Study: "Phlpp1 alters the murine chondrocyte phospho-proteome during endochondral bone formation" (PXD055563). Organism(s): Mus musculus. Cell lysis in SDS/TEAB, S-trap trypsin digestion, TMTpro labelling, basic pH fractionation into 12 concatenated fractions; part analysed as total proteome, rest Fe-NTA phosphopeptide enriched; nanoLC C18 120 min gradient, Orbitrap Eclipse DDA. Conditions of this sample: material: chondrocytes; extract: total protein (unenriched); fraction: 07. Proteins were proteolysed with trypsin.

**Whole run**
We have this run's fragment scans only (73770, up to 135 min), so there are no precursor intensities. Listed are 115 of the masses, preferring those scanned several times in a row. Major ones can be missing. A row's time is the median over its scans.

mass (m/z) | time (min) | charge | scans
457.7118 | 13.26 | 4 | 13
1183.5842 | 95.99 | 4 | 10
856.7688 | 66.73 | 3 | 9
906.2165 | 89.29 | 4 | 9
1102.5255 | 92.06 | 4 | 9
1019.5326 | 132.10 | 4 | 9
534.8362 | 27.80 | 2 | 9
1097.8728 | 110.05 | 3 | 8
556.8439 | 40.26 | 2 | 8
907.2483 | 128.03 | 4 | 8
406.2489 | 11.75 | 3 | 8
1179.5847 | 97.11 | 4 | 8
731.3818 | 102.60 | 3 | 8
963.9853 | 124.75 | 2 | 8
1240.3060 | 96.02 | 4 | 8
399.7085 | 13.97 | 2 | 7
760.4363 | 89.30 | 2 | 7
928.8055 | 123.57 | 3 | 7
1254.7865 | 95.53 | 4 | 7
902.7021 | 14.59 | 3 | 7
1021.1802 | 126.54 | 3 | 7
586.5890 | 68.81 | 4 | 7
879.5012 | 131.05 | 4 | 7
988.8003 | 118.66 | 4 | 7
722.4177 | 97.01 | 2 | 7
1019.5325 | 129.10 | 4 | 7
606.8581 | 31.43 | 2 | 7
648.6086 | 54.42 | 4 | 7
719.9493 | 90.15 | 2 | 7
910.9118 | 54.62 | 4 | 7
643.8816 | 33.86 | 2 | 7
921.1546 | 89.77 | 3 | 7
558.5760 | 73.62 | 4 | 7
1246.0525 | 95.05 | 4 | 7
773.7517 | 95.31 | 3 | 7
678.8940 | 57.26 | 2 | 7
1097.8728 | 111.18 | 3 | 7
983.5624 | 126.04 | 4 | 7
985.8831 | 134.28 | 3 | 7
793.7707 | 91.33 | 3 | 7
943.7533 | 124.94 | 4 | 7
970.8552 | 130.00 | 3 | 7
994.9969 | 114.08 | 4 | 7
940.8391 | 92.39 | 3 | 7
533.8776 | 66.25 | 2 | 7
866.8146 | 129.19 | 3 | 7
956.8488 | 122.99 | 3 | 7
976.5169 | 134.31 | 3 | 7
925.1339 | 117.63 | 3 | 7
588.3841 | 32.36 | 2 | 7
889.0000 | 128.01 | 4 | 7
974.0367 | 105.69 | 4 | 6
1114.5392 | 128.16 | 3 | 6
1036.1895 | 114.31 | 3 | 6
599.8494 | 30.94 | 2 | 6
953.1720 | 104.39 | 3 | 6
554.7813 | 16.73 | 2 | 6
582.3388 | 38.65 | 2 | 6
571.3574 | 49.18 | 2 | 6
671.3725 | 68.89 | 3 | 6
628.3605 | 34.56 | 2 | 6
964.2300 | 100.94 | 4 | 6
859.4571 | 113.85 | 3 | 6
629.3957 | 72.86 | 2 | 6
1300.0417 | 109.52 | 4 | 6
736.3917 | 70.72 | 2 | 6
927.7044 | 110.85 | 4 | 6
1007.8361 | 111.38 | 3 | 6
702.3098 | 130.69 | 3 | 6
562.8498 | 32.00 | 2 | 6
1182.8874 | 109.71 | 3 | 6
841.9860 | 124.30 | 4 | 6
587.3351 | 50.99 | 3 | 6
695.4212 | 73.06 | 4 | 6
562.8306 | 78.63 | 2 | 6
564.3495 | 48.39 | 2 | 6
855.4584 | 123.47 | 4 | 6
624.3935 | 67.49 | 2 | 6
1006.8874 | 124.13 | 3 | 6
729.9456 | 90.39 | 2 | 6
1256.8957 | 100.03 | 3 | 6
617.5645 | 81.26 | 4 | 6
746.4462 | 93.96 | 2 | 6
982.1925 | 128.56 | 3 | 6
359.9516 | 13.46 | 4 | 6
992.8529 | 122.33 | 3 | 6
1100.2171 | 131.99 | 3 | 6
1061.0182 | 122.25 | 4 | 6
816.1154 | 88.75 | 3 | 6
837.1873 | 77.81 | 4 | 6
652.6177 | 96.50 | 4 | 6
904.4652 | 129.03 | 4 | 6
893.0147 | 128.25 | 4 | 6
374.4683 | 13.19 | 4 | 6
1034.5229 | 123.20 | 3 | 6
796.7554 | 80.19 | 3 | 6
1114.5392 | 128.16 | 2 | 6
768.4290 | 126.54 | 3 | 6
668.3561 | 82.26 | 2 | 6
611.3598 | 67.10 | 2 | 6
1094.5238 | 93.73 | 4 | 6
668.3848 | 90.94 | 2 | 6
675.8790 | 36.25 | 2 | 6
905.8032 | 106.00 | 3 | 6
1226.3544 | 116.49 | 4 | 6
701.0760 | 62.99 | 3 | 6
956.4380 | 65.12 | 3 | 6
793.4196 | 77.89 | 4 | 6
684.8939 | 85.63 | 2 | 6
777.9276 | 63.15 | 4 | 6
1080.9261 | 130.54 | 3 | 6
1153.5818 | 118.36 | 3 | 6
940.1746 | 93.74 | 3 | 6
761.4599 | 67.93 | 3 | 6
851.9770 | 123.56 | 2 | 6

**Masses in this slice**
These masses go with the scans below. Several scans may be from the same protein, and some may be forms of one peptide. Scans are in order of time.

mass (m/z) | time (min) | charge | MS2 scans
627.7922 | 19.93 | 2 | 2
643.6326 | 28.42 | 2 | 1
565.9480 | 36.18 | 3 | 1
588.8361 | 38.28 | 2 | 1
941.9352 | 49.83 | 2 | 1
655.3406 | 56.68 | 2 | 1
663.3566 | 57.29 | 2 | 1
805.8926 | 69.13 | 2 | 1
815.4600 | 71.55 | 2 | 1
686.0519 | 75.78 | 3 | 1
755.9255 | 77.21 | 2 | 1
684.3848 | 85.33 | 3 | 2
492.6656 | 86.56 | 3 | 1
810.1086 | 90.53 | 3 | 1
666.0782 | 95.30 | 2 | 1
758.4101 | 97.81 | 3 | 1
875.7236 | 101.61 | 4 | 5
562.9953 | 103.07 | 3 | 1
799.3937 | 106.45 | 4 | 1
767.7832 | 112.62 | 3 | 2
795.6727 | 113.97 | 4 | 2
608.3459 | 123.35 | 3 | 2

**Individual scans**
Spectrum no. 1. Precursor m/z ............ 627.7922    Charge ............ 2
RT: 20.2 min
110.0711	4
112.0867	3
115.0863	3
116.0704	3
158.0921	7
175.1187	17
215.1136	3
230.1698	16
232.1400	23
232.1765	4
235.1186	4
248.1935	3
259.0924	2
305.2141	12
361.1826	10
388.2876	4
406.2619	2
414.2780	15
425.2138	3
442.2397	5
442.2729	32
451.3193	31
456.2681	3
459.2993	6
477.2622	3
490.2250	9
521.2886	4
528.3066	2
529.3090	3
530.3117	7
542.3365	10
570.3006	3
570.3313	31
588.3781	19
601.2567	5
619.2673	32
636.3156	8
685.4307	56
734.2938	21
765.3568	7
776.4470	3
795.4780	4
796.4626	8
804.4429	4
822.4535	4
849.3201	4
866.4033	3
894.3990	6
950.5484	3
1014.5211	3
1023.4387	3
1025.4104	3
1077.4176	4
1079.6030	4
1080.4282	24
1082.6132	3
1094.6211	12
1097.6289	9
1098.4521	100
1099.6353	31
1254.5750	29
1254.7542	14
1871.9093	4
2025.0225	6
Peptide: (+304.21)-TDDEEEGR
Conf.: very high, 99%
Fragment annotation: y5 = 619.2673; p = 1254.5750; y2 = 232.1400; y6 = 734.2938; y1 = 175.1187; whole tag = 305.2141; y3 = 361.1826; y4 = 490.2250; b3 = 636.3156; y1-NH3 = 158.0921; b4 = 765.3568; b5 = 894.3990; y5-H2O = 601.2567; b2 = 521.2886; y7 = 849.3201; y2-NH3 = 215.1136; immonium R-NH3 = 112.0867; b6 = 1023.4387; a5 = 866.4033; b1 = 406.2619

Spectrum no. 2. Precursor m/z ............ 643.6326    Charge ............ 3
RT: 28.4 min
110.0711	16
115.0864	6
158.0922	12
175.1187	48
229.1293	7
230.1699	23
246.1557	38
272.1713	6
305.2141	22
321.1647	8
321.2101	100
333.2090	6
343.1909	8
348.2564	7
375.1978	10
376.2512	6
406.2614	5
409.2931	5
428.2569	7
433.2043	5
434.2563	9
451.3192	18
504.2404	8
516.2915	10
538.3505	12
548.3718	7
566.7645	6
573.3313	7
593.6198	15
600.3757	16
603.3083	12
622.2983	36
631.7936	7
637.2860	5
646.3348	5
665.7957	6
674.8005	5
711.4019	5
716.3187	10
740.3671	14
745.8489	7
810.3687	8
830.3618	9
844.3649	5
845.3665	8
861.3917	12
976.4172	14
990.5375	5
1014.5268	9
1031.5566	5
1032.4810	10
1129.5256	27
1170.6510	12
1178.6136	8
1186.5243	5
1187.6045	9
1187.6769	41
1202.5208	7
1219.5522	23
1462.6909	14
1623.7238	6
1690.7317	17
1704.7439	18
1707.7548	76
Peptide: (+304.21)-EM(+15.99)ESRDEEVEEAR
Conf.: very high, 99%
Fragment annotation: y1 = 175.1187; y2 = 246.1557; p-CH4SO^3 = 622.2983; y10 = 1219.5522; whole tag = 305.2141; y8 = 976.4172; y7 = 861.3917; y1-NH3 = 158.0922; y5 = 603.3083; y3 = 375.1978; b1 = 434.2563; y4 = 504.2404; y2-NH3 = 229.1293; y10-NH3 = 1202.5208; y11-H2O^2 = 665.7957; y9^2 = 566.7645; b3-CH4SO = 646.3348; y11^2 = 674.8005; a1 = 406.2614; y7-NH3 = 844.3649

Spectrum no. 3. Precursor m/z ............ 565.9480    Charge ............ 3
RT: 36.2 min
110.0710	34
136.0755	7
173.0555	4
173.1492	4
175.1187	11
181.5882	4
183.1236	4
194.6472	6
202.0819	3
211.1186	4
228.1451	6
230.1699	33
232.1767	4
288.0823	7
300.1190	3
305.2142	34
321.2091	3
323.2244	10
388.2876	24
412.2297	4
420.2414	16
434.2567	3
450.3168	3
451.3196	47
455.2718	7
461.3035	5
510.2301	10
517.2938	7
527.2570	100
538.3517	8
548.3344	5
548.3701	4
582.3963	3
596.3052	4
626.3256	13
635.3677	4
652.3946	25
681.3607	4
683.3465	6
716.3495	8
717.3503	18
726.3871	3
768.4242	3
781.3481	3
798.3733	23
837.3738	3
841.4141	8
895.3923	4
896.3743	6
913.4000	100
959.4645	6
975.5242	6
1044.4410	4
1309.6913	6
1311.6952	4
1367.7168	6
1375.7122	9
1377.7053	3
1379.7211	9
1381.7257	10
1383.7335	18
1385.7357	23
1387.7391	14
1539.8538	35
Peptide: RAPSDVGDDMSNK(+304.21)
Conf.: very high, 99%
Fragment annotation: b9 = 913.4000; b5 = 527.2570; y1 = 451.3196; whole tag = 305.2142; y3 = 652.3946; b8 = 798.3733; b6 = 626.3256; b5-NH3 = 510.2301; GDD internal = 288.0823; b7 = 683.3465; b9-NH3 = 896.3743; b2 = 228.1451; y2-NH3 = 548.3344; GD internal = 173.0555; y3-NH3 = 635.3677; b2-NH3 = 211.1186; b4 = 412.2297; b10 = 1044.4410; b9-H2O = 895.3923; PSD internal = 300.1190; b8-NH3 = 781.3481; SN internal = 202.0819

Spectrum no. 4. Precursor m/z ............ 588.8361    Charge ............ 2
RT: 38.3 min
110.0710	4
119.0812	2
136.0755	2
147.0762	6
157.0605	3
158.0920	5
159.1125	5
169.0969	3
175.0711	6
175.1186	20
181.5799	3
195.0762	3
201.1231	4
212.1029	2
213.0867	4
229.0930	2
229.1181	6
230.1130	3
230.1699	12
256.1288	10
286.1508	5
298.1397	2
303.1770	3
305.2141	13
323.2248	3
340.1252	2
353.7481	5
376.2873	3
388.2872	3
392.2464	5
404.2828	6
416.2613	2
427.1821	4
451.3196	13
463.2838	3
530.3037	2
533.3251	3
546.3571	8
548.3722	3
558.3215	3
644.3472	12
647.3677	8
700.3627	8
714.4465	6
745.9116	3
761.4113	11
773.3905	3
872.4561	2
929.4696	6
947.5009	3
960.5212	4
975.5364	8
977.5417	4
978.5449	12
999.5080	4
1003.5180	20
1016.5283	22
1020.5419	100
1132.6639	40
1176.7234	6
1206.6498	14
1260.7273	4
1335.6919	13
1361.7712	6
Peptide: (+304.21)-VENNLQR
Conf.: very high, 99%
Fragment annotation: y1 = 175.1186; whole tag = 305.2141; y5 = 644.3472; b4 = 761.4113; b3 = 647.3677; b1 = 404.2828; y1-NH3 = 158.0920; y2-NH3 = 286.1508; y6 = 773.3905; b2 = 533.3251; y2 = 303.1770; a1 = 376.2873; y4 = 530.3037; y3 = 416.2613

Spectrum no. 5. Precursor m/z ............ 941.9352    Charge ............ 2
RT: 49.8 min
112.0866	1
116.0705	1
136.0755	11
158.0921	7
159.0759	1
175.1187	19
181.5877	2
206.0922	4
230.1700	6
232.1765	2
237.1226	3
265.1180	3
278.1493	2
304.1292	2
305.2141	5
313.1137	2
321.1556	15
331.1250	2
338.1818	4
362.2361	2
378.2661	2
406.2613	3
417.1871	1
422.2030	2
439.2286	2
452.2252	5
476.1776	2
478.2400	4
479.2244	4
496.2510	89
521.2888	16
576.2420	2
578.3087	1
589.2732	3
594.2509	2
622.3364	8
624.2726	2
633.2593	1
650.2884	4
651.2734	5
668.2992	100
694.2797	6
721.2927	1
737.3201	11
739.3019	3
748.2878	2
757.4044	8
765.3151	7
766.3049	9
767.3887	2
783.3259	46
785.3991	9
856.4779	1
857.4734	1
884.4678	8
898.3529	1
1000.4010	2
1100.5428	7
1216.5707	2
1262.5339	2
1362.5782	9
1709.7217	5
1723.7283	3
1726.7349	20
Peptide: (+304.21)-TDTYVTDN(+0.98)GDGTYR
Conf.: very high, 99%
Fragment annotation: y6 = 668.2992; y4 = 496.2510; y7 = 783.3259; y1 = 175.1187; b2 = 521.2888; y2-NH3 = 321.1556; immonium Y = 136.0755; b4 = 785.3991; y12 = 1362.5782; y7-NH3 = 766.3049; a4 = 757.4044; b5 = 884.4678; b3 = 622.3364; y7-H2O = 765.3151; y1-NH3 = 158.0921; b7 = 1100.5428; y6-NH3 = 651.2734; whole tag = 305.2141; y2 = 338.1818; y4-NH3 = 479.2244; y4-H2O = 478.2400; y6-H2O = 650.2884; TY internal = 265.1180; b1 = 406.2613; TY-CO internal = 237.1226; y13^2 = 739.3019; y5-NH3 = 594.2509; y3-NH3 = 422.2030; b4-H2O = 767.3887; a1 = 378.2661; GDGT internal = 331.1250; y3 = 439.2286; immonium R-NH3 = 112.0866; y8 = 898.3529; a5+i = 857.4734; a5 = 856.4779; GT internal = 159.0759

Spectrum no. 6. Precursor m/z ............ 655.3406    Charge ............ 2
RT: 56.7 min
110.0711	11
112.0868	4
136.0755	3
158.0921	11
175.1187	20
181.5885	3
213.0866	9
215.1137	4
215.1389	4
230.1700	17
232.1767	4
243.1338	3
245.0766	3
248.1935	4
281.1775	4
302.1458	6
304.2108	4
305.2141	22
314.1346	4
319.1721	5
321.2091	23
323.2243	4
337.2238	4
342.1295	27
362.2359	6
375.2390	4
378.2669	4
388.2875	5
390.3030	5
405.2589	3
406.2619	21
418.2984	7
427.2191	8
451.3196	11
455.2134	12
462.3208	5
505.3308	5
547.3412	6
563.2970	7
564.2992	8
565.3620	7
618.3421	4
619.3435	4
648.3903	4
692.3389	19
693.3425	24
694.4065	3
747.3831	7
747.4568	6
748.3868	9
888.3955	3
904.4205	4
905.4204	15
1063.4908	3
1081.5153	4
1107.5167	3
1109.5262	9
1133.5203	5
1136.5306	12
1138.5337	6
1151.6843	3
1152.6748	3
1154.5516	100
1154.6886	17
Peptide: (+304.21)-TPDEIMSGR
Conf.: very high, 98%
Fragment annotation: whole tag = 305.2141; b1 = 406.2619; y1 = 175.1187; y6 = 692.3389; y1-NH3 = 158.0921; y5 = 563.2970; b4 = 747.3831; y3-NH3 = 302.1458; y3 = 319.1721; immonium R-NH3 = 112.0868; y8 = 904.4205; b3 = 618.3421; y2-NH3 = 215.1137; a1 = 378.2669

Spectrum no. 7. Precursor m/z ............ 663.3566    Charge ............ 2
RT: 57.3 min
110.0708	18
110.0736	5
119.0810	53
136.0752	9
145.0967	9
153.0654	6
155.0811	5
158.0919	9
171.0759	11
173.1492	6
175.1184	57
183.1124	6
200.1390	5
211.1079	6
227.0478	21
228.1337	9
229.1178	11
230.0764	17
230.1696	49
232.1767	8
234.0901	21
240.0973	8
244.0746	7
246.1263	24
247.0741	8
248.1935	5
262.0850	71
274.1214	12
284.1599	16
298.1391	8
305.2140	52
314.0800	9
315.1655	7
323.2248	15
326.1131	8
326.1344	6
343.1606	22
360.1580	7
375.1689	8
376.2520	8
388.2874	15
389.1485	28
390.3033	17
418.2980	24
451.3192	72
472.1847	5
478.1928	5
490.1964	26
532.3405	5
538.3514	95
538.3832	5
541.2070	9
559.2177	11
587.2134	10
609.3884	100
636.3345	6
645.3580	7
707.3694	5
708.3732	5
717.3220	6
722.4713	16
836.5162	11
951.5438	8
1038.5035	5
Peptide: TC(+57.02)LDNLASK(+304.21)
Conf.: very high, 99%
Fragment annotation: y3 = 609.3884; y2 = 538.3514; y1 = 451.3192; b2 = 262.0850; whole tag = 305.2140; C(+57.02)LD internal = 389.1485; b4 = 490.1964; C(+57.02)L-CO internal = 246.1263; LDN internal = 343.1606; a2 = 234.0901; DN internal = 230.0764; y4 = 722.4713; C(+57.02)L internal = 274.1214; y5 = 836.5162; LD internal = 229.1178; b5-NH3 = 587.2134; NL internal = 228.1337; b3 = 375.1689; y6 = 951.5438; b2-H2O = 244.0746; b6 = 717.3220; b4-H2O = 472.1847; NL-CO internal = 200.1390

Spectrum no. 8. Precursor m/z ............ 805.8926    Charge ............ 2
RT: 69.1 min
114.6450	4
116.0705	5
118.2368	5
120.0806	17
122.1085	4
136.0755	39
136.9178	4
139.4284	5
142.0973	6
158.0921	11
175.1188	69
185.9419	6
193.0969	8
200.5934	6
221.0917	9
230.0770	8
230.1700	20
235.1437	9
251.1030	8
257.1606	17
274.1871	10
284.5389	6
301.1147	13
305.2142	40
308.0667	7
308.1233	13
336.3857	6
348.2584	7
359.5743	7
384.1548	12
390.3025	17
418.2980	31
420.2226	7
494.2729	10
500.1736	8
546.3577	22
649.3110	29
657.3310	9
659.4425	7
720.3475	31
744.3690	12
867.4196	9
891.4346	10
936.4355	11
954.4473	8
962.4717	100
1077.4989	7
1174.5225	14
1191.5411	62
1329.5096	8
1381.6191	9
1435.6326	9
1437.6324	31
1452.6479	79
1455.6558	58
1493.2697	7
Peptide: (+304.21)-DNDAFSYGYVR
Conf.: very high, 99%
Fragment annotation: y8 = 962.4717; y1 = 175.1188; y10 = 1191.5411; whole tag = 305.2142; immonium Y = 136.0755; b4 = 720.3475; b3 = 649.3110; immonium F = 120.0806; y2-NH3 = 257.1606; b8 = 1174.5225; SYG internal = 308.1233; NDA internal = 301.1147; YGY internal = 384.1548; y6 = 744.3690; b6-H2O = 936.4355; y1-NH3 = 158.0921; y7 = 891.4346; y2 = 274.1871; y4 = 494.2729; YG internal = 221.0917; b5 = 867.4196; y5 = 657.3310; b6 = 954.4473; ND internal = 230.0770; YG-CO internal = 193.0969; SY internal = 251.1030; y3-NH3 = 420.2226; y9 = 1077.4989

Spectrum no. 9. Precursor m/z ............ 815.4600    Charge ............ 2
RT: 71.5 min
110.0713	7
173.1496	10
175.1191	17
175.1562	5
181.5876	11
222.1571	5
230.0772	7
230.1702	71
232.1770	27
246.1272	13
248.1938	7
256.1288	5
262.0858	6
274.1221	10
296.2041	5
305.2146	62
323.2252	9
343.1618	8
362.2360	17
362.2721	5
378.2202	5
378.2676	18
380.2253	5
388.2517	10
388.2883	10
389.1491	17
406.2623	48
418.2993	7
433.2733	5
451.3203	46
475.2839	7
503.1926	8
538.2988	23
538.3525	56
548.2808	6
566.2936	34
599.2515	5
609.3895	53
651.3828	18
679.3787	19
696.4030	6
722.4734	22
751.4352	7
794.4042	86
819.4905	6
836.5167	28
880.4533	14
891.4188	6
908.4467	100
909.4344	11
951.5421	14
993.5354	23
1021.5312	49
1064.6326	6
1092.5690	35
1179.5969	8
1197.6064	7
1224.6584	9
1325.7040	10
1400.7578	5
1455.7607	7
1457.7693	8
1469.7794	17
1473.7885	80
Against scan 7, this peptide measures about 304.21 Da heavier. Recurring here: that scan's y1, y2, y3, y4, y5 and y6. Shifted by that mass: scan 7's b2 to 566.2936, b3 to 679.3787, b4 to 794.4042, b6 to 1021.5312.
Peptide: (+304.21)-TC(+57.02)LDNLASK(+304.21)
Conf.: very high, 99%
Fragment annotation: b5 = 908.4467; b4 = 794.4042; whole tag = 305.2146; y2 = 538.3525; y3 = 609.3895; b6 = 1021.5312; b1 = 406.2623; y1 = 451.3203; b7 = 1092.5690; b2 = 566.2936; y5 = 836.5167; a6 = 993.5354; a2 = 538.2988; y4 = 722.4734; b3 = 679.3787; a3 = 651.3828; a1 = 378.2676; C(+57.02)LD internal = 389.1491; a5 = 880.4533; y6 = 951.5421; C(+57.02)L-CO internal = 246.1272; C(+57.02)L internal = 274.1221; y8 = 1224.6584; LDN internal = 343.1618; C(+57.02)LDN internal = 503.1926; b8 = 1179.5969; DN internal = 230.0772; y5-NH3 = 819.4905; b5-NH3 = 891.4188; y7 = 1064.6326; b2-H2O = 548.2808

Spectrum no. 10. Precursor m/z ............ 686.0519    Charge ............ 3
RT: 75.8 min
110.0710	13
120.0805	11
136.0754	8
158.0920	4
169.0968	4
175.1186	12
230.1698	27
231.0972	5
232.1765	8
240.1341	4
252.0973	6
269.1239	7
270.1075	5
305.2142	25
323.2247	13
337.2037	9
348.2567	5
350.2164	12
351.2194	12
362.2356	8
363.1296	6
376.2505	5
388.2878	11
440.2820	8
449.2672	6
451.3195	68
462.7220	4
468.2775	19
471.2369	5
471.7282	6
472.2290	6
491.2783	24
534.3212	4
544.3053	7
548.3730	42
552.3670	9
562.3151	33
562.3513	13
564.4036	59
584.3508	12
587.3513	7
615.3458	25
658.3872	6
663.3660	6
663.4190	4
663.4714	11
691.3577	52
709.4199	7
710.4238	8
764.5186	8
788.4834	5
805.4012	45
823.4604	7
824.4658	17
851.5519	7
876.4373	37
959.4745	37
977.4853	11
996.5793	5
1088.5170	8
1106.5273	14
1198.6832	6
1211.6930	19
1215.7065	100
Peptide: (+304.21)-GEAENATEVSTVLK(+304.21)
Conf.: very high, 99%
Fragment annotation: y1 = 451.3195; y2 = 564.4036; b4 = 691.3577; b5 = 805.4012; b7-H2O = 959.4745; b6 = 876.4373; b3 = 562.3151; whole tag = 305.2142; b2 = 491.2783; b8 = 1106.5273; b7 = 977.4853; y3 = 663.4714; b1 = 362.2356; b8-H2O = 1088.5170; y4 = 764.5186; y5 = 851.5519; b3-H2O = 544.3053; a4 = 663.3660; TE internal = 231.0972; a3 = 534.3212

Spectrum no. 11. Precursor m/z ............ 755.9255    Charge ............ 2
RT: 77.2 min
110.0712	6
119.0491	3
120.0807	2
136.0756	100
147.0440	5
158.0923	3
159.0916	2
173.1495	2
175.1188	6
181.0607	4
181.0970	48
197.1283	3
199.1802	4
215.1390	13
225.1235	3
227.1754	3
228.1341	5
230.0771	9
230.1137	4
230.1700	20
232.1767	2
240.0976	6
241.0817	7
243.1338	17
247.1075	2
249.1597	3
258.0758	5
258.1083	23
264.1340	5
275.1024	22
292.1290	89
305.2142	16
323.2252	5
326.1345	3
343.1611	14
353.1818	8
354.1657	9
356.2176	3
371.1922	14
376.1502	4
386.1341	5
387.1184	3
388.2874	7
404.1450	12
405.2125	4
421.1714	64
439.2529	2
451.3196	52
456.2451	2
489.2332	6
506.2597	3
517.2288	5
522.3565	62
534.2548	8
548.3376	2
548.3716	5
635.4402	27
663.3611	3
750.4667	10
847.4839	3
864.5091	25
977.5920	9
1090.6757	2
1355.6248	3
Peptide: YQELINDIAK(+304.21)
Conf.: very high, 99%
Fragment annotation: immonium Y = 136.0756; b2 = 292.1290; b3 = 421.1714; y2 = 522.3565; y1 = 451.3196; y3 = 635.4402; y5 = 864.5091; QE internal = 258.1083; b2-NH3 = 275.1024; EL internal = 243.1338; whole tag = 305.2142; QEL internal = 371.1922; IND internal = 343.1611; EL-CO internal = 215.1390; b3-NH3 = 404.1450; y4 = 750.4667; y6 = 977.5920; ND internal = 230.0771; b4 = 534.2548; QEL-H2O internal = 353.1818; QE-H2O internal = 240.0976; a2 = 264.1340; IN internal = 228.1341; b4-NH3 = 517.2288; LI-CO internal = 199.1802; QE-CO internal = 230.1137; LI internal = 227.1754; ELI internal = 356.2176; a4 = 506.2597; y5-NH3 = 847.4839; EL-H2O internal = 225.1235; LIND internal = 456.2451; y7 = 1090.6757

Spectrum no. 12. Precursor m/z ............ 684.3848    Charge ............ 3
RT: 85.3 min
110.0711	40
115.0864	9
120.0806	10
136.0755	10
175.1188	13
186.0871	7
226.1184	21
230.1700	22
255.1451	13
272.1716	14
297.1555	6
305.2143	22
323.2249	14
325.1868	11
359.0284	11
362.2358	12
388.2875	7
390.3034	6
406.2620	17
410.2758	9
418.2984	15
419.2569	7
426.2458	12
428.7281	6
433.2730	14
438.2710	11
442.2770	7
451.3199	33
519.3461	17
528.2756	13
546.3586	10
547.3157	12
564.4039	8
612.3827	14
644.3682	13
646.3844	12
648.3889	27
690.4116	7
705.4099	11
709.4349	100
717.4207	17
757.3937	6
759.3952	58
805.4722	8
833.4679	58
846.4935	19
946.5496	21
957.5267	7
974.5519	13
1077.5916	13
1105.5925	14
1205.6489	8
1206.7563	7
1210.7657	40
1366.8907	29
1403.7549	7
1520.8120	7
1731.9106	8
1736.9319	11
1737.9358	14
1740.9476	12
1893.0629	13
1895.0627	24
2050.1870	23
Peptide: (+304.21)-TLEGQLMQHPGLGIPR
Conf.: very high, 99%
Fragment annotation: y7 = 709.4349; b5 = 833.4679; immonium H = 110.0711; b3 = 648.3889; whole tag = 305.2143; b6 = 946.5496; y8 = 846.4935; b2 = 519.3461; b1 = 406.2620; y2 = 272.1716; y6 = 612.3827; y10 = 1105.5925; y2-NH3 = 255.1451; b7 = 1077.5916; y9 = 974.5519; y1 = 175.1188; PGLG internal = 325.1868; b4 = 705.4099; PGLGI internal = 438.2710; a5 = 805.4722; b8 = 1205.6489; GQ internal = 186.0871; y13 = 1403.7549; y9-NH3 = 957.5267; y4 = 442.2770

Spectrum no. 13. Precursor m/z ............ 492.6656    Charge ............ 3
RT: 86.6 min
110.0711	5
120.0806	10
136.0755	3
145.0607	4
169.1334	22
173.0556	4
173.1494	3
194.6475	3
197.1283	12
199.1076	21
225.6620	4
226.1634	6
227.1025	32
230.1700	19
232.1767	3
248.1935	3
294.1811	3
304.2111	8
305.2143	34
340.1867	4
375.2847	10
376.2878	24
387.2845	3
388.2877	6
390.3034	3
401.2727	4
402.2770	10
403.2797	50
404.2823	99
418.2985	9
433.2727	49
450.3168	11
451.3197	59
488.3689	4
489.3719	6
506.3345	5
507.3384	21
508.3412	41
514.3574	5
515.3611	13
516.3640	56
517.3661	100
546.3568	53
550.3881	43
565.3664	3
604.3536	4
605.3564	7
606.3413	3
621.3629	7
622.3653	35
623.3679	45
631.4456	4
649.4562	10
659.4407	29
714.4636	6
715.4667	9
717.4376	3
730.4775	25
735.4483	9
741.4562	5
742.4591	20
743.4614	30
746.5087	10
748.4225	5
Peptide: (+304.21)-QILAPVVK(+304.21)
Conf.: moderate, 70%
Other contenders: (+304.21)-QLLAPVVK(+304.21) - very low, 30%
Fragment annotation under the best match: y1 = 451.3197; b2 = 546.3568; b1 = 433.2727; y2 = 550.3881; whole tag = 305.2143; b3 = 659.4407; b4 = 730.4775; y4 = 746.5087; y3 = 649.4562; y1^2 = 226.1634; a3 = 631.4456

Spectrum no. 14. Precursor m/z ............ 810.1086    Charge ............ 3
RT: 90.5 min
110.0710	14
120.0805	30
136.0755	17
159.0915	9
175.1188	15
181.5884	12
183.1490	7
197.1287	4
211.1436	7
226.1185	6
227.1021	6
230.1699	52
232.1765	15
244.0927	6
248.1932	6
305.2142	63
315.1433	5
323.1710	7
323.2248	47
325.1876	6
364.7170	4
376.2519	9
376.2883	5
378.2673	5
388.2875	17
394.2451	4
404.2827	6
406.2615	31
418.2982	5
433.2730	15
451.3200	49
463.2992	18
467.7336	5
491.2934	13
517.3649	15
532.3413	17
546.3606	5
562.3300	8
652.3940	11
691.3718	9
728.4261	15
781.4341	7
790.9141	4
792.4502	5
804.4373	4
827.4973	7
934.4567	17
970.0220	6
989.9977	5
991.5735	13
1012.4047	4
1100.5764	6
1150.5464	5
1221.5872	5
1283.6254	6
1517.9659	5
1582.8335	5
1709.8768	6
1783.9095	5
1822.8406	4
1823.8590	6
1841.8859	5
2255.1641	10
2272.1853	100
Peptide: (+304.21)-WAENEFSLRPIESNK(+304.21)
Conf.: very high, 99%
Fragment annotation: whole tag = 305.2142; y1 = 451.3200; immonium F = 120.0805; a1 = 463.2992; b5 = 934.4567; y6 = 991.5735; b1 = 491.2934; y3 = 652.3940; immonium W = 159.0915; b3 = 691.3718; b2 = 562.3300; y4 = 781.4341; b7-H2O = 1150.5464; p-NH3^3 = 804.4373

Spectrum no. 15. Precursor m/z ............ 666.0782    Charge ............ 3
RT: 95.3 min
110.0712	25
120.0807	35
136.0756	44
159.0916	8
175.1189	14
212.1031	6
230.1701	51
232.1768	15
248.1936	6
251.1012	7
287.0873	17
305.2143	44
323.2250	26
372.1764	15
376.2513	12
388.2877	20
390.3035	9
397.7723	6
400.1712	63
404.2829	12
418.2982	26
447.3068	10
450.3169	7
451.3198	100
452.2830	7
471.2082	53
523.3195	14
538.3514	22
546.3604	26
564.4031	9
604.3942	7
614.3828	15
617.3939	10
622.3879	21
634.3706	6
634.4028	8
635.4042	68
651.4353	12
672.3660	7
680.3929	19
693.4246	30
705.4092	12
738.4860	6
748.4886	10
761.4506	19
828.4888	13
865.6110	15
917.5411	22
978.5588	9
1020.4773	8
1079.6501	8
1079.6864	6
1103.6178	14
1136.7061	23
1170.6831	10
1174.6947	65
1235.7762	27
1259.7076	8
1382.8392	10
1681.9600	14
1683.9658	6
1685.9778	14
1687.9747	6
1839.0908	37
Peptide: (+304.21)-K(+304.21)GVWGVFYK(+304.21)
Conf.: very high, 99%
Fragment annotation: y1 = 451.3198; immonium Y = 136.0756; whole tag = 305.2143; immonium F = 120.0807; b6 = 1235.7762; b5 = 1136.7061; y5 = 917.5411; y3 = 761.4506; a3 = 865.6110; y2 = 614.3828; y6 = 1103.6178; b3^2 = 447.3068; b7 = 1382.8392; immonium W = 159.0916; y8 = 1259.7076; b2^2 = 397.7723; b4 = 1079.6864

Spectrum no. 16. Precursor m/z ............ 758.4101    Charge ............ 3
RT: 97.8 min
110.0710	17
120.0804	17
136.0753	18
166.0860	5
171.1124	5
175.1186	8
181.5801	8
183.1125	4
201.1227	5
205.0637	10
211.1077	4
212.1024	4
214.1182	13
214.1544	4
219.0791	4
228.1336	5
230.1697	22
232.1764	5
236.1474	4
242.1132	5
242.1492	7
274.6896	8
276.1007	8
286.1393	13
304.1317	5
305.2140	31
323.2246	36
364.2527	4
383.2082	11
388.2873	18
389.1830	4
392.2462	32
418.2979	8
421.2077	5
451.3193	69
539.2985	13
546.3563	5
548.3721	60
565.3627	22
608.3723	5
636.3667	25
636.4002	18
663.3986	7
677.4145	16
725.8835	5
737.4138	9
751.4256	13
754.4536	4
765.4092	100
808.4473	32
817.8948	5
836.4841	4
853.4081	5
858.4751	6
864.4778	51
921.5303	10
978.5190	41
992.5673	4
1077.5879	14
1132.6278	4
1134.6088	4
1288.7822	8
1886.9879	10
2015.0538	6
Peptide: (+304.21)-SPFEVNVGM(+15.99)ALGDANK(+304.21)
Conf.: very high, 99%
Fragment annotation: b4 = 765.4092; y1 = 451.3193; b5 = 864.4778; b6 = 978.5190; b1 = 392.2462; y5 = 808.4473; whole tag = 305.2140; b3 = 636.3667; y2 = 565.3627; y3 = 636.4002; immonium F = 120.0804; b7 = 1077.5879; LGD internal = 286.1393; VN internal = 214.1182; y4 = 751.4256; GM(+15.99) internal = 205.0637; y6 = 921.5303; a4 = 737.4138; GM(+15.99)A internal = 276.1007; ALG internal = 242.1492; LG internal = 171.1124; VGM(+15.99) internal = 304.1317; a3 = 608.3723; GM(+15.99)AL internal = 389.1830; y9-CH4SO = 1132.6278; a5 = 836.4841; y7 = 992.5673; a1 = 364.2527; M(+15.99)A internal = 219.0791; b8 = 1134.6088

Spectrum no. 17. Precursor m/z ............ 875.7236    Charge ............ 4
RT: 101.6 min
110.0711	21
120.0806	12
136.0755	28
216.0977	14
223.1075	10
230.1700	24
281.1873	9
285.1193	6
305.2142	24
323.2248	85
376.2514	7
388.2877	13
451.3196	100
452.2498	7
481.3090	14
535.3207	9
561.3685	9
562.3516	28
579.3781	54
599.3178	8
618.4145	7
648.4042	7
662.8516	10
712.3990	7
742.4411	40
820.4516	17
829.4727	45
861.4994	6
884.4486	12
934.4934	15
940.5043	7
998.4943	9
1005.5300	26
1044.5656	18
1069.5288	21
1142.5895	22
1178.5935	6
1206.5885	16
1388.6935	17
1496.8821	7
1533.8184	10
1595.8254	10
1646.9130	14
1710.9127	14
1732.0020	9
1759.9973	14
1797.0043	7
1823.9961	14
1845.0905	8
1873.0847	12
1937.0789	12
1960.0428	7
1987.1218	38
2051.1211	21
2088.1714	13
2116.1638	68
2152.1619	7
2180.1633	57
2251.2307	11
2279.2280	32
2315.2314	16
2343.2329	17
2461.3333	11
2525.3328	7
Peptide: (+304.21)-M(+15.99)FLGDNAHLSIINEYLSQSYQK(+304.21)FR isolated at M+1
Conf.: moderate, 75%
Other contenders: another sequence or form - very low, 25%
Fragment annotation: y15 = 2180.1633; immonium Y = 136.0755; b7-CH4SO = 1005.5300; whole tag = 305.2142; b8-CH4SO = 1142.5895; b7 = 1069.5288; immonium H = 110.0711; b5-CH4SO = 820.4516; b10-H2O = 1388.6935; b8 = 1206.5885; b6-CH4SO = 934.4934; immonium F = 120.0806; b5 = 884.4486; b6 = 998.4943; b2-CH4SO = 535.3207; b2 = 599.3178; b3-CH4SO = 648.4042; b1 = 452.2498; b3 = 712.3990; a8 = 1178.5935

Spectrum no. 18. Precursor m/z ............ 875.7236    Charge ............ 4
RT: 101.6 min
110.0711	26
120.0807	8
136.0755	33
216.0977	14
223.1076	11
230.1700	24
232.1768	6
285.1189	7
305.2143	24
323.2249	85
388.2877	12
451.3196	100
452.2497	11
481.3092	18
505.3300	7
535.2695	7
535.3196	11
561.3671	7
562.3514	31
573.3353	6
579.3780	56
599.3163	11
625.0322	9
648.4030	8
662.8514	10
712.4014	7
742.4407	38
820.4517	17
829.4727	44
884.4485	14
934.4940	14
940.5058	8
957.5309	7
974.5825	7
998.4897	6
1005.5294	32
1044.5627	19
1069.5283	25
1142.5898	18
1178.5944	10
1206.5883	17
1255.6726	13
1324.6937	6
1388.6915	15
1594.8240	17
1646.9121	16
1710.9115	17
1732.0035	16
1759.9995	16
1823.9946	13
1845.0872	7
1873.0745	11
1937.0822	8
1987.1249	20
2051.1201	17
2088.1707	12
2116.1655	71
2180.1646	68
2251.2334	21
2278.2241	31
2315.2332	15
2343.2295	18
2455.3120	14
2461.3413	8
Peptide: (+304.21)-M(+15.99)FLGDNAHLSIINEYLSQSYQK(+304.21)FR isolated at M+1
Conf.: high, 85%
Other contenders: another sequence or form - very low, 15%
Fragment annotation: y15 = 2180.1646; immonium Y = 136.0755; b7-CH4SO = 1005.5294; immonium H = 110.0711; b7 = 1069.5283; whole tag = 305.2143; b8-CH4SO = 1142.5898; b8 = 1206.5883; b5-CH4SO = 820.4517; b10-H2O = 1388.6915; b5 = 884.4485; b6-CH4SO = 934.4940; b9-CH4SO = 1255.6726; b2 = 599.3163; b1 = 452.2497; b2-CH4SO = 535.3196; a8 = 1178.5944; b3-CH4SO = 648.4030; immonium F = 120.0807; b3 = 712.4014; b6 = 998.4897

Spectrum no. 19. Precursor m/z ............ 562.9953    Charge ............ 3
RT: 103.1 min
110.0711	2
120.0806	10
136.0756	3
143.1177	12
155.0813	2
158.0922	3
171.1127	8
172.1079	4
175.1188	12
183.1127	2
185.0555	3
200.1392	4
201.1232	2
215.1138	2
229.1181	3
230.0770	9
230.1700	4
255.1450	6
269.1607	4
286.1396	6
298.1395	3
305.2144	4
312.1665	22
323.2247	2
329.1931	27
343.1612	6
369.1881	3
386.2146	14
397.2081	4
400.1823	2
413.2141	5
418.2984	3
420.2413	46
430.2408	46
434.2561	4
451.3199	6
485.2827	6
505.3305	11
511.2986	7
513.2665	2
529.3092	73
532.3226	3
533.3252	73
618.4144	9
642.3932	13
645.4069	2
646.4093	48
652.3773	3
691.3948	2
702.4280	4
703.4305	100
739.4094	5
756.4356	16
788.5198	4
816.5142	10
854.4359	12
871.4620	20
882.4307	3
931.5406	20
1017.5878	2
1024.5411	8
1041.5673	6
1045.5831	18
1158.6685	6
Peptide: (+304.21)-DLIGIDNLVTPGR
Conf.: very high, 99%
Fragment annotation: b4 = 703.4305; y5 = 529.3092; b2 = 533.3252; b3 = 646.4093; b1 = 420.2413; y4 = 430.2408; y3 = 329.1931; y3-NH3 = 312.1665; b6 = 931.5406; y8 = 871.4620; b7 = 1045.5831; y7 = 756.4356; y6 = 642.3932; IG-CO internal = 143.1177; y1 = 175.1188; y8-NH3 = 854.4359; a2 = 505.3305; b5 = 816.5142; DN internal = 230.0770; a3 = 618.4144; IG internal = 171.1127; y10-NH3 = 1024.5411; y5-H2O = 511.2986; y10 = 1041.5673; GID internal = 286.1396; IDN internal = 343.1612; b8 = 1158.6685; y7-NH3 = 739.4094; y4-NH3 = 413.2141; whole tag = 305.2144; a5 = 788.5198; y1-NH3 = 158.0922; ID internal = 229.1181; PG internal = 155.0813; a7 = 1017.5878; y2-NH3 = 215.1138; GIDN internal = 400.1823; VT internal = 201.1232; VT-H2O internal = 183.1127

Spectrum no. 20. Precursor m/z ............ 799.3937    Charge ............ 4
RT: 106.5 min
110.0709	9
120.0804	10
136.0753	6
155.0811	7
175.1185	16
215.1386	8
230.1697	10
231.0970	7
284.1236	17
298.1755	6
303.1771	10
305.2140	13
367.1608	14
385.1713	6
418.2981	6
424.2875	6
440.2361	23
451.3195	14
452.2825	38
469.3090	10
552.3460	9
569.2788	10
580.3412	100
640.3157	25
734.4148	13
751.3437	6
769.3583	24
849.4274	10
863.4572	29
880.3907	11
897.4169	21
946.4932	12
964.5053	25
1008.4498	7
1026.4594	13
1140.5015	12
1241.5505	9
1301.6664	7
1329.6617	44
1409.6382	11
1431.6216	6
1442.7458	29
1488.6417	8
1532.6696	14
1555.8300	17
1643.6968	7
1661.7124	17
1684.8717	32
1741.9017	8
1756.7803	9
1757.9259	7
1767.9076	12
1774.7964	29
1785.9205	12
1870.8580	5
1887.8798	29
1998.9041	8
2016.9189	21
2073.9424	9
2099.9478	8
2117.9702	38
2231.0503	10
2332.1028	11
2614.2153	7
Peptide: (+304.21)-FQPGETLTEILETPATNEQEAEHQR and a sodium ion in place of a proton (+21.982 Da), position not fixed by the fragments
Conf.: high, 90%
Fragment annotation: b2 = 580.3412; y18 = 2117.9702; b1 = 452.2825; b12 = 1684.8717; y15 = 1774.7964; b5 = 863.4572; y16 = 1887.8798; y5 = 640.3157; b6 = 964.5053; y6 = 769.3583; y3 = 440.2361; y7 = 897.4169; y17 = 2016.9189; y14 = 1661.7124; PGE internal = 284.1236; y1 = 175.1185; y8 = 1026.4594; b4 = 734.4148; whole tag = 305.2140; y9 = 1140.5015; b13 = 1785.9205; b13-H2O = 1767.9076; b6-H2O = 946.4932; y7-NH3 = 880.3907; y20 = 2332.1028; y12 = 1409.6382; immonium F = 120.0804; y2 = 303.1771; y19 = 2231.0503; y4 = 569.2788; immonium H = 110.0709; y10 = 1241.5505; a2 = 552.3460; y15-H2O = 1756.7803; y18-H2O = 2099.9478; y17-H2O = 1998.9041; TL internal = 215.1386; y8-H2O = 1008.4498; a13 = 1757.9259; y14-H2O = 1643.6968; PG internal = 155.0811; ET internal = 231.0970; PGET internal = 385.1713; y6-H2O = 751.3437; a1 = 424.2875; y16-NH3 = 1870.8580

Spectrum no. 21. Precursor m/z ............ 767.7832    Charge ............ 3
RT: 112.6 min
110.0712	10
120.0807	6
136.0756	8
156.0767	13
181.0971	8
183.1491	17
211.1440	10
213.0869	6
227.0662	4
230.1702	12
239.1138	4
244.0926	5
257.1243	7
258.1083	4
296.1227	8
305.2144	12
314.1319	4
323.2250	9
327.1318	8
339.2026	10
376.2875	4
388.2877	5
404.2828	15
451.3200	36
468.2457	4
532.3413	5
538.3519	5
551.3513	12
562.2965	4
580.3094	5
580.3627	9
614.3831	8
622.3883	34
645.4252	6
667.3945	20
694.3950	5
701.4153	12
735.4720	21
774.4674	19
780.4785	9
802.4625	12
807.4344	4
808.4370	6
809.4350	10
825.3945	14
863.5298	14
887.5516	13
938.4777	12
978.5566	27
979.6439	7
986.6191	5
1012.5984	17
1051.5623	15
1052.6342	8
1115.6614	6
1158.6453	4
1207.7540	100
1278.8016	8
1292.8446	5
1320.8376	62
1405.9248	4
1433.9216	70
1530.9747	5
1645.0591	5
Peptide: (+304.21)-VFAIQDPTLPLTSYK(+304.21)
Conf.: very high, 99%
Fragment annotation: y1 = 451.3200; b3 = 622.3883; b6 = 978.5566; b4 = 735.4720; y6 = 1012.5984; b1 = 404.2828; b5 = 863.5298; b2 = 551.3513; y4 = 802.4625; y3 = 701.4153; whole tag = 305.2144; y2 = 614.3831; DPT-H2O internal = 296.1227; immonium Y = 136.0756; immonium F = 120.0807; a1 = 376.2875; b8-H2O = 1158.6453; DPT internal = 314.1319
Further peaks fit a co-eluting peptide: (+304.21)-K(+304.21)LELDILPLQEANAELSEK(+304.21), charge 4, m/z 767.20; its peaks: y2 = 580.3627; y3 = 667.3945; y4 = 780.4785; b3 = 979.6439; b5 = 1207.7540; b6 = 1320.8376; b7 = 1433.9216; b8 = 1530.9747

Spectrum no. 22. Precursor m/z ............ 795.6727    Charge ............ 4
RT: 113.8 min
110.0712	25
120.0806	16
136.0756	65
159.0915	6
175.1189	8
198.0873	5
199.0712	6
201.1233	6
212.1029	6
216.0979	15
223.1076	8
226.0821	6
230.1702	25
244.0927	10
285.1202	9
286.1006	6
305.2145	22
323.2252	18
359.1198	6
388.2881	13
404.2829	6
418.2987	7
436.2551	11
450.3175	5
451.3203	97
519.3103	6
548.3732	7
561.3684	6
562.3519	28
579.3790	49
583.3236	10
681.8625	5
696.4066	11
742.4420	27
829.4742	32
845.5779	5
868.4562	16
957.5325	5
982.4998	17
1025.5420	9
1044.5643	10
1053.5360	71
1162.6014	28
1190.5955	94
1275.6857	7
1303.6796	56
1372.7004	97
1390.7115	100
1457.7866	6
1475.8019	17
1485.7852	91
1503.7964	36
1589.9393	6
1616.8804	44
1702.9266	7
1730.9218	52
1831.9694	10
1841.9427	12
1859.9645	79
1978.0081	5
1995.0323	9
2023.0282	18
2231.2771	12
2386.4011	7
Peptide: (+304.21)-MFLGDNAHLSIINEYLSQSYQK(+304.21)
Conf.: very high, 99%
Fragment annotation: b10 = 1390.7115; y1 = 451.3203; b8 = 1190.5955; b11-H2O = 1485.7852; b14 = 1859.9645; b7 = 1053.5360; immonium Y = 136.0756; b9 = 1303.6796; b13 = 1730.9218; y2 = 579.3790; b12 = 1616.8804; b11 = 1503.7964; y4 = 829.4742; y2-NH3 = 562.3519; a8 = 1162.6014; y3 = 742.4420; immonium H = 110.0712; whole tag = 305.2145; b15 = 2023.0282; a11 = 1475.8019; b6 = 982.4998; b5 = 868.4562; immonium F = 120.0806; SQ internal = 216.0979; b14-H2O = 1841.9427; b3 = 696.4066; b1 = 436.2551; b2 = 583.3236; NE internal = 244.0927; a14 = 1831.9694; y6 = 1044.5643; a15 = 1995.0323; a7 = 1025.5420; a13 = 1702.9266; a9 = 1275.6857; LS internal = 201.1233; y2-H2O = 561.3684; NE-H2O internal = 226.0821; y5 = 957.5325; SQ-H2O internal = 198.0873

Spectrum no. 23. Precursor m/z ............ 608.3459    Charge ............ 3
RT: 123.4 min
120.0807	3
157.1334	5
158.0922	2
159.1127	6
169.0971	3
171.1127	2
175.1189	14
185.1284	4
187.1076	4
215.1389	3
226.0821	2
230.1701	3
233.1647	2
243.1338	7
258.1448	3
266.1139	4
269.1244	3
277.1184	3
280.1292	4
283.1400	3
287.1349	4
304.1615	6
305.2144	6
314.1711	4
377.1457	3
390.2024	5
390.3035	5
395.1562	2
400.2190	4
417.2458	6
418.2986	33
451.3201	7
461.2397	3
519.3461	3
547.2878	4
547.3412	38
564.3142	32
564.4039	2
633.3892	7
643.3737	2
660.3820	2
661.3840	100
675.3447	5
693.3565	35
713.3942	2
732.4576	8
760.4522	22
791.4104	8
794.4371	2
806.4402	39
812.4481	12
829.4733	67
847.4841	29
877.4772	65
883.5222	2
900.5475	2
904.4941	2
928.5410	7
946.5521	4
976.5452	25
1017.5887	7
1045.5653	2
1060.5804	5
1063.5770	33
Peptide: (+304.21)-LENVSVALEFLER
Conf.: very high, 99%
Fragment annotation: b3 = 661.3840; b5-H2O = 829.4733; y7 = 877.4772; y6 = 806.4402; b2 = 547.3412; y5 = 693.3565; b1 = 418.2986; y9 = 1063.5770; y4 = 564.3142; b5 = 847.4841; y8 = 976.5452; b4 = 760.4522; y1 = 175.1189; a4 = 732.4576; b7 = 1017.5887; LE internal = 243.1338; b6-H2O = 928.5410; a3 = 633.3892; VS-CO internal = 159.1127; whole tag = 305.2144; y3 = 417.2458; y2 = 304.1615; LEF internal = 390.2024; a1 = 390.3035; AL-CO internal = 157.1334; y5-H2O = 675.3447; AL internal = 185.1284; ALE internal = 314.1711; y3-NH3 = 400.2190; VS internal = 187.1076; y2-NH3 = 287.1349; y4-NH3 = 547.2878; b6 = 946.5521; immonium F = 120.0807; SVA internal = 258.1448; VS-H2O internal = 169.0971; a2 = 519.3461; EF internal = 277.1184; LE-CO internal = 215.1389; ALEF internal = 461.2397; b3-H2O = 643.3737; y9-H2O = 1045.5653; y1-NH3 = 158.0922; VA internal = 171.1127

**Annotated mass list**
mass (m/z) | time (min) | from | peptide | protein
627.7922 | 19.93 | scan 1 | (+304.21)-TDDEEEGR | Farp1
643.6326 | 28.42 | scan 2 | (+304.21)-EM(+15.99)ESRDEEVEEAR | Myo18a
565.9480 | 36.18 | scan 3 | RAPSDVGDDMSNK(+304.21) | Sdc4
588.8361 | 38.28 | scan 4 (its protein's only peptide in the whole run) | (+304.21)-VENNLQR | Ndc80 (rests on one peptide)
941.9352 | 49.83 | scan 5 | (+304.21)-TDTYVTDN(+0.98)GDGTYR | Flnc
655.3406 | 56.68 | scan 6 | (+304.21)-TPDEIMSGR | Etv6
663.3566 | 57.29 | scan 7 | TC(+57.02)LDNLASK(+304.21) | Iqgap1
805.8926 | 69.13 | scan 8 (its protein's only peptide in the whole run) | (+304.21)-DNDAFSYGYVR | Slc30a7 (rests on one peptide)
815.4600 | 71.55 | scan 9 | (+304.21)-TC(+57.02)LDNLASK(+304.21) | Iqgap1
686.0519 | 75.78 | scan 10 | (+304.21)-GEAENATEVSTVLK(+304.21) | Pkn1
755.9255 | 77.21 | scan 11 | YQELINDIAK(+304.21) | Iqgap1
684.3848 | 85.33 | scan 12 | (+304.21)-TLEGQLMQHPGLGIPR | Myo18a
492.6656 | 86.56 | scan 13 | (+304.21)-QILAPVVK(+304.21) (I or L uncertain) | Iqgap1 (or a close relative)
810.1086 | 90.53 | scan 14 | (+304.21)-WAENEFSLRPIESNK(+304.21) | Etv6
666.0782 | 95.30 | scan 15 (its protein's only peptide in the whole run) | (+304.21)-K(+304.21)GVWGVFYK(+304.21) | Tmem167b (rests on one peptide)
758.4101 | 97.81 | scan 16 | (+304.21)-SPFEVNVGM(+15.99)ALGDANK(+304.21) | Flnc
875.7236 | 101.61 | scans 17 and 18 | (+304.21)-M(+15.99)FLGDNAHLSIINEYLSQSYQK(+304.21)FR isolated at M+1 | Iqgap1
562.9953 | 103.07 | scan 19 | (+304.21)-DLIGIDNLVTPGR | Farp1
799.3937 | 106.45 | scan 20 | (+304.21)-FQPGETLTEILETPATNEQEAEHQR plus a sodium ion in place of a proton (+21.982 Da), site not determined | Iqgap1
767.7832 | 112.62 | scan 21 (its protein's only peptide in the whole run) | (+304.21)-VFAIQDPTLPLTSYK(+304.21) | Pik3r4 (rests on one peptide)
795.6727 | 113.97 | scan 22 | (+304.21)-MFLGDNAHLSIINEYLSQSYQK(+304.21) | Iqgap1
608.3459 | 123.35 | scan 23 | (+304.21)-LENVSVALEFLER | Flnc

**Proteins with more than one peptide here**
- Scans 1 and 19: 2 peptides of FERM, ARHGEF and pleckstrin domain-containing protein 1 (Farp1, F8VPU2). These scans cover residues 527-534 and 749-761 of its 1048 residues.
- Scans 2 and 12: 2 peptides of Unconventional myosin-XVIIIa (Myo18a, Q9JMH9). These scans cover residues 171-186 and 1585-1597 of its 2050 residues.
- Scans 5, 16 and 23: 3 peptides of Filamin-C (Flnc, Q8VHX6). These scans cover residues 98-110, 363-378 and 1301-1314 of its 2726 residues.
- Scans 6 and 14: 2 peptides of Transcription factor ETV6 (Etv6, P97360). These scans cover residues 73-87 and 418-426 of its 485 residues.
- Scans 7, 9, 11, 13, 18, 20 and 22: 6 peptides of Ras GTPase-activating-like protein IQGAP1 (Iqgap1, Q9JKF1). These scans cover residues 1070-1077, 1240-1263, 1398-1422, 1478-1487 and 1533-1541 of its 1657 residues. 1 of the peptides could also come from a close relative. Scan 17 may belong here too.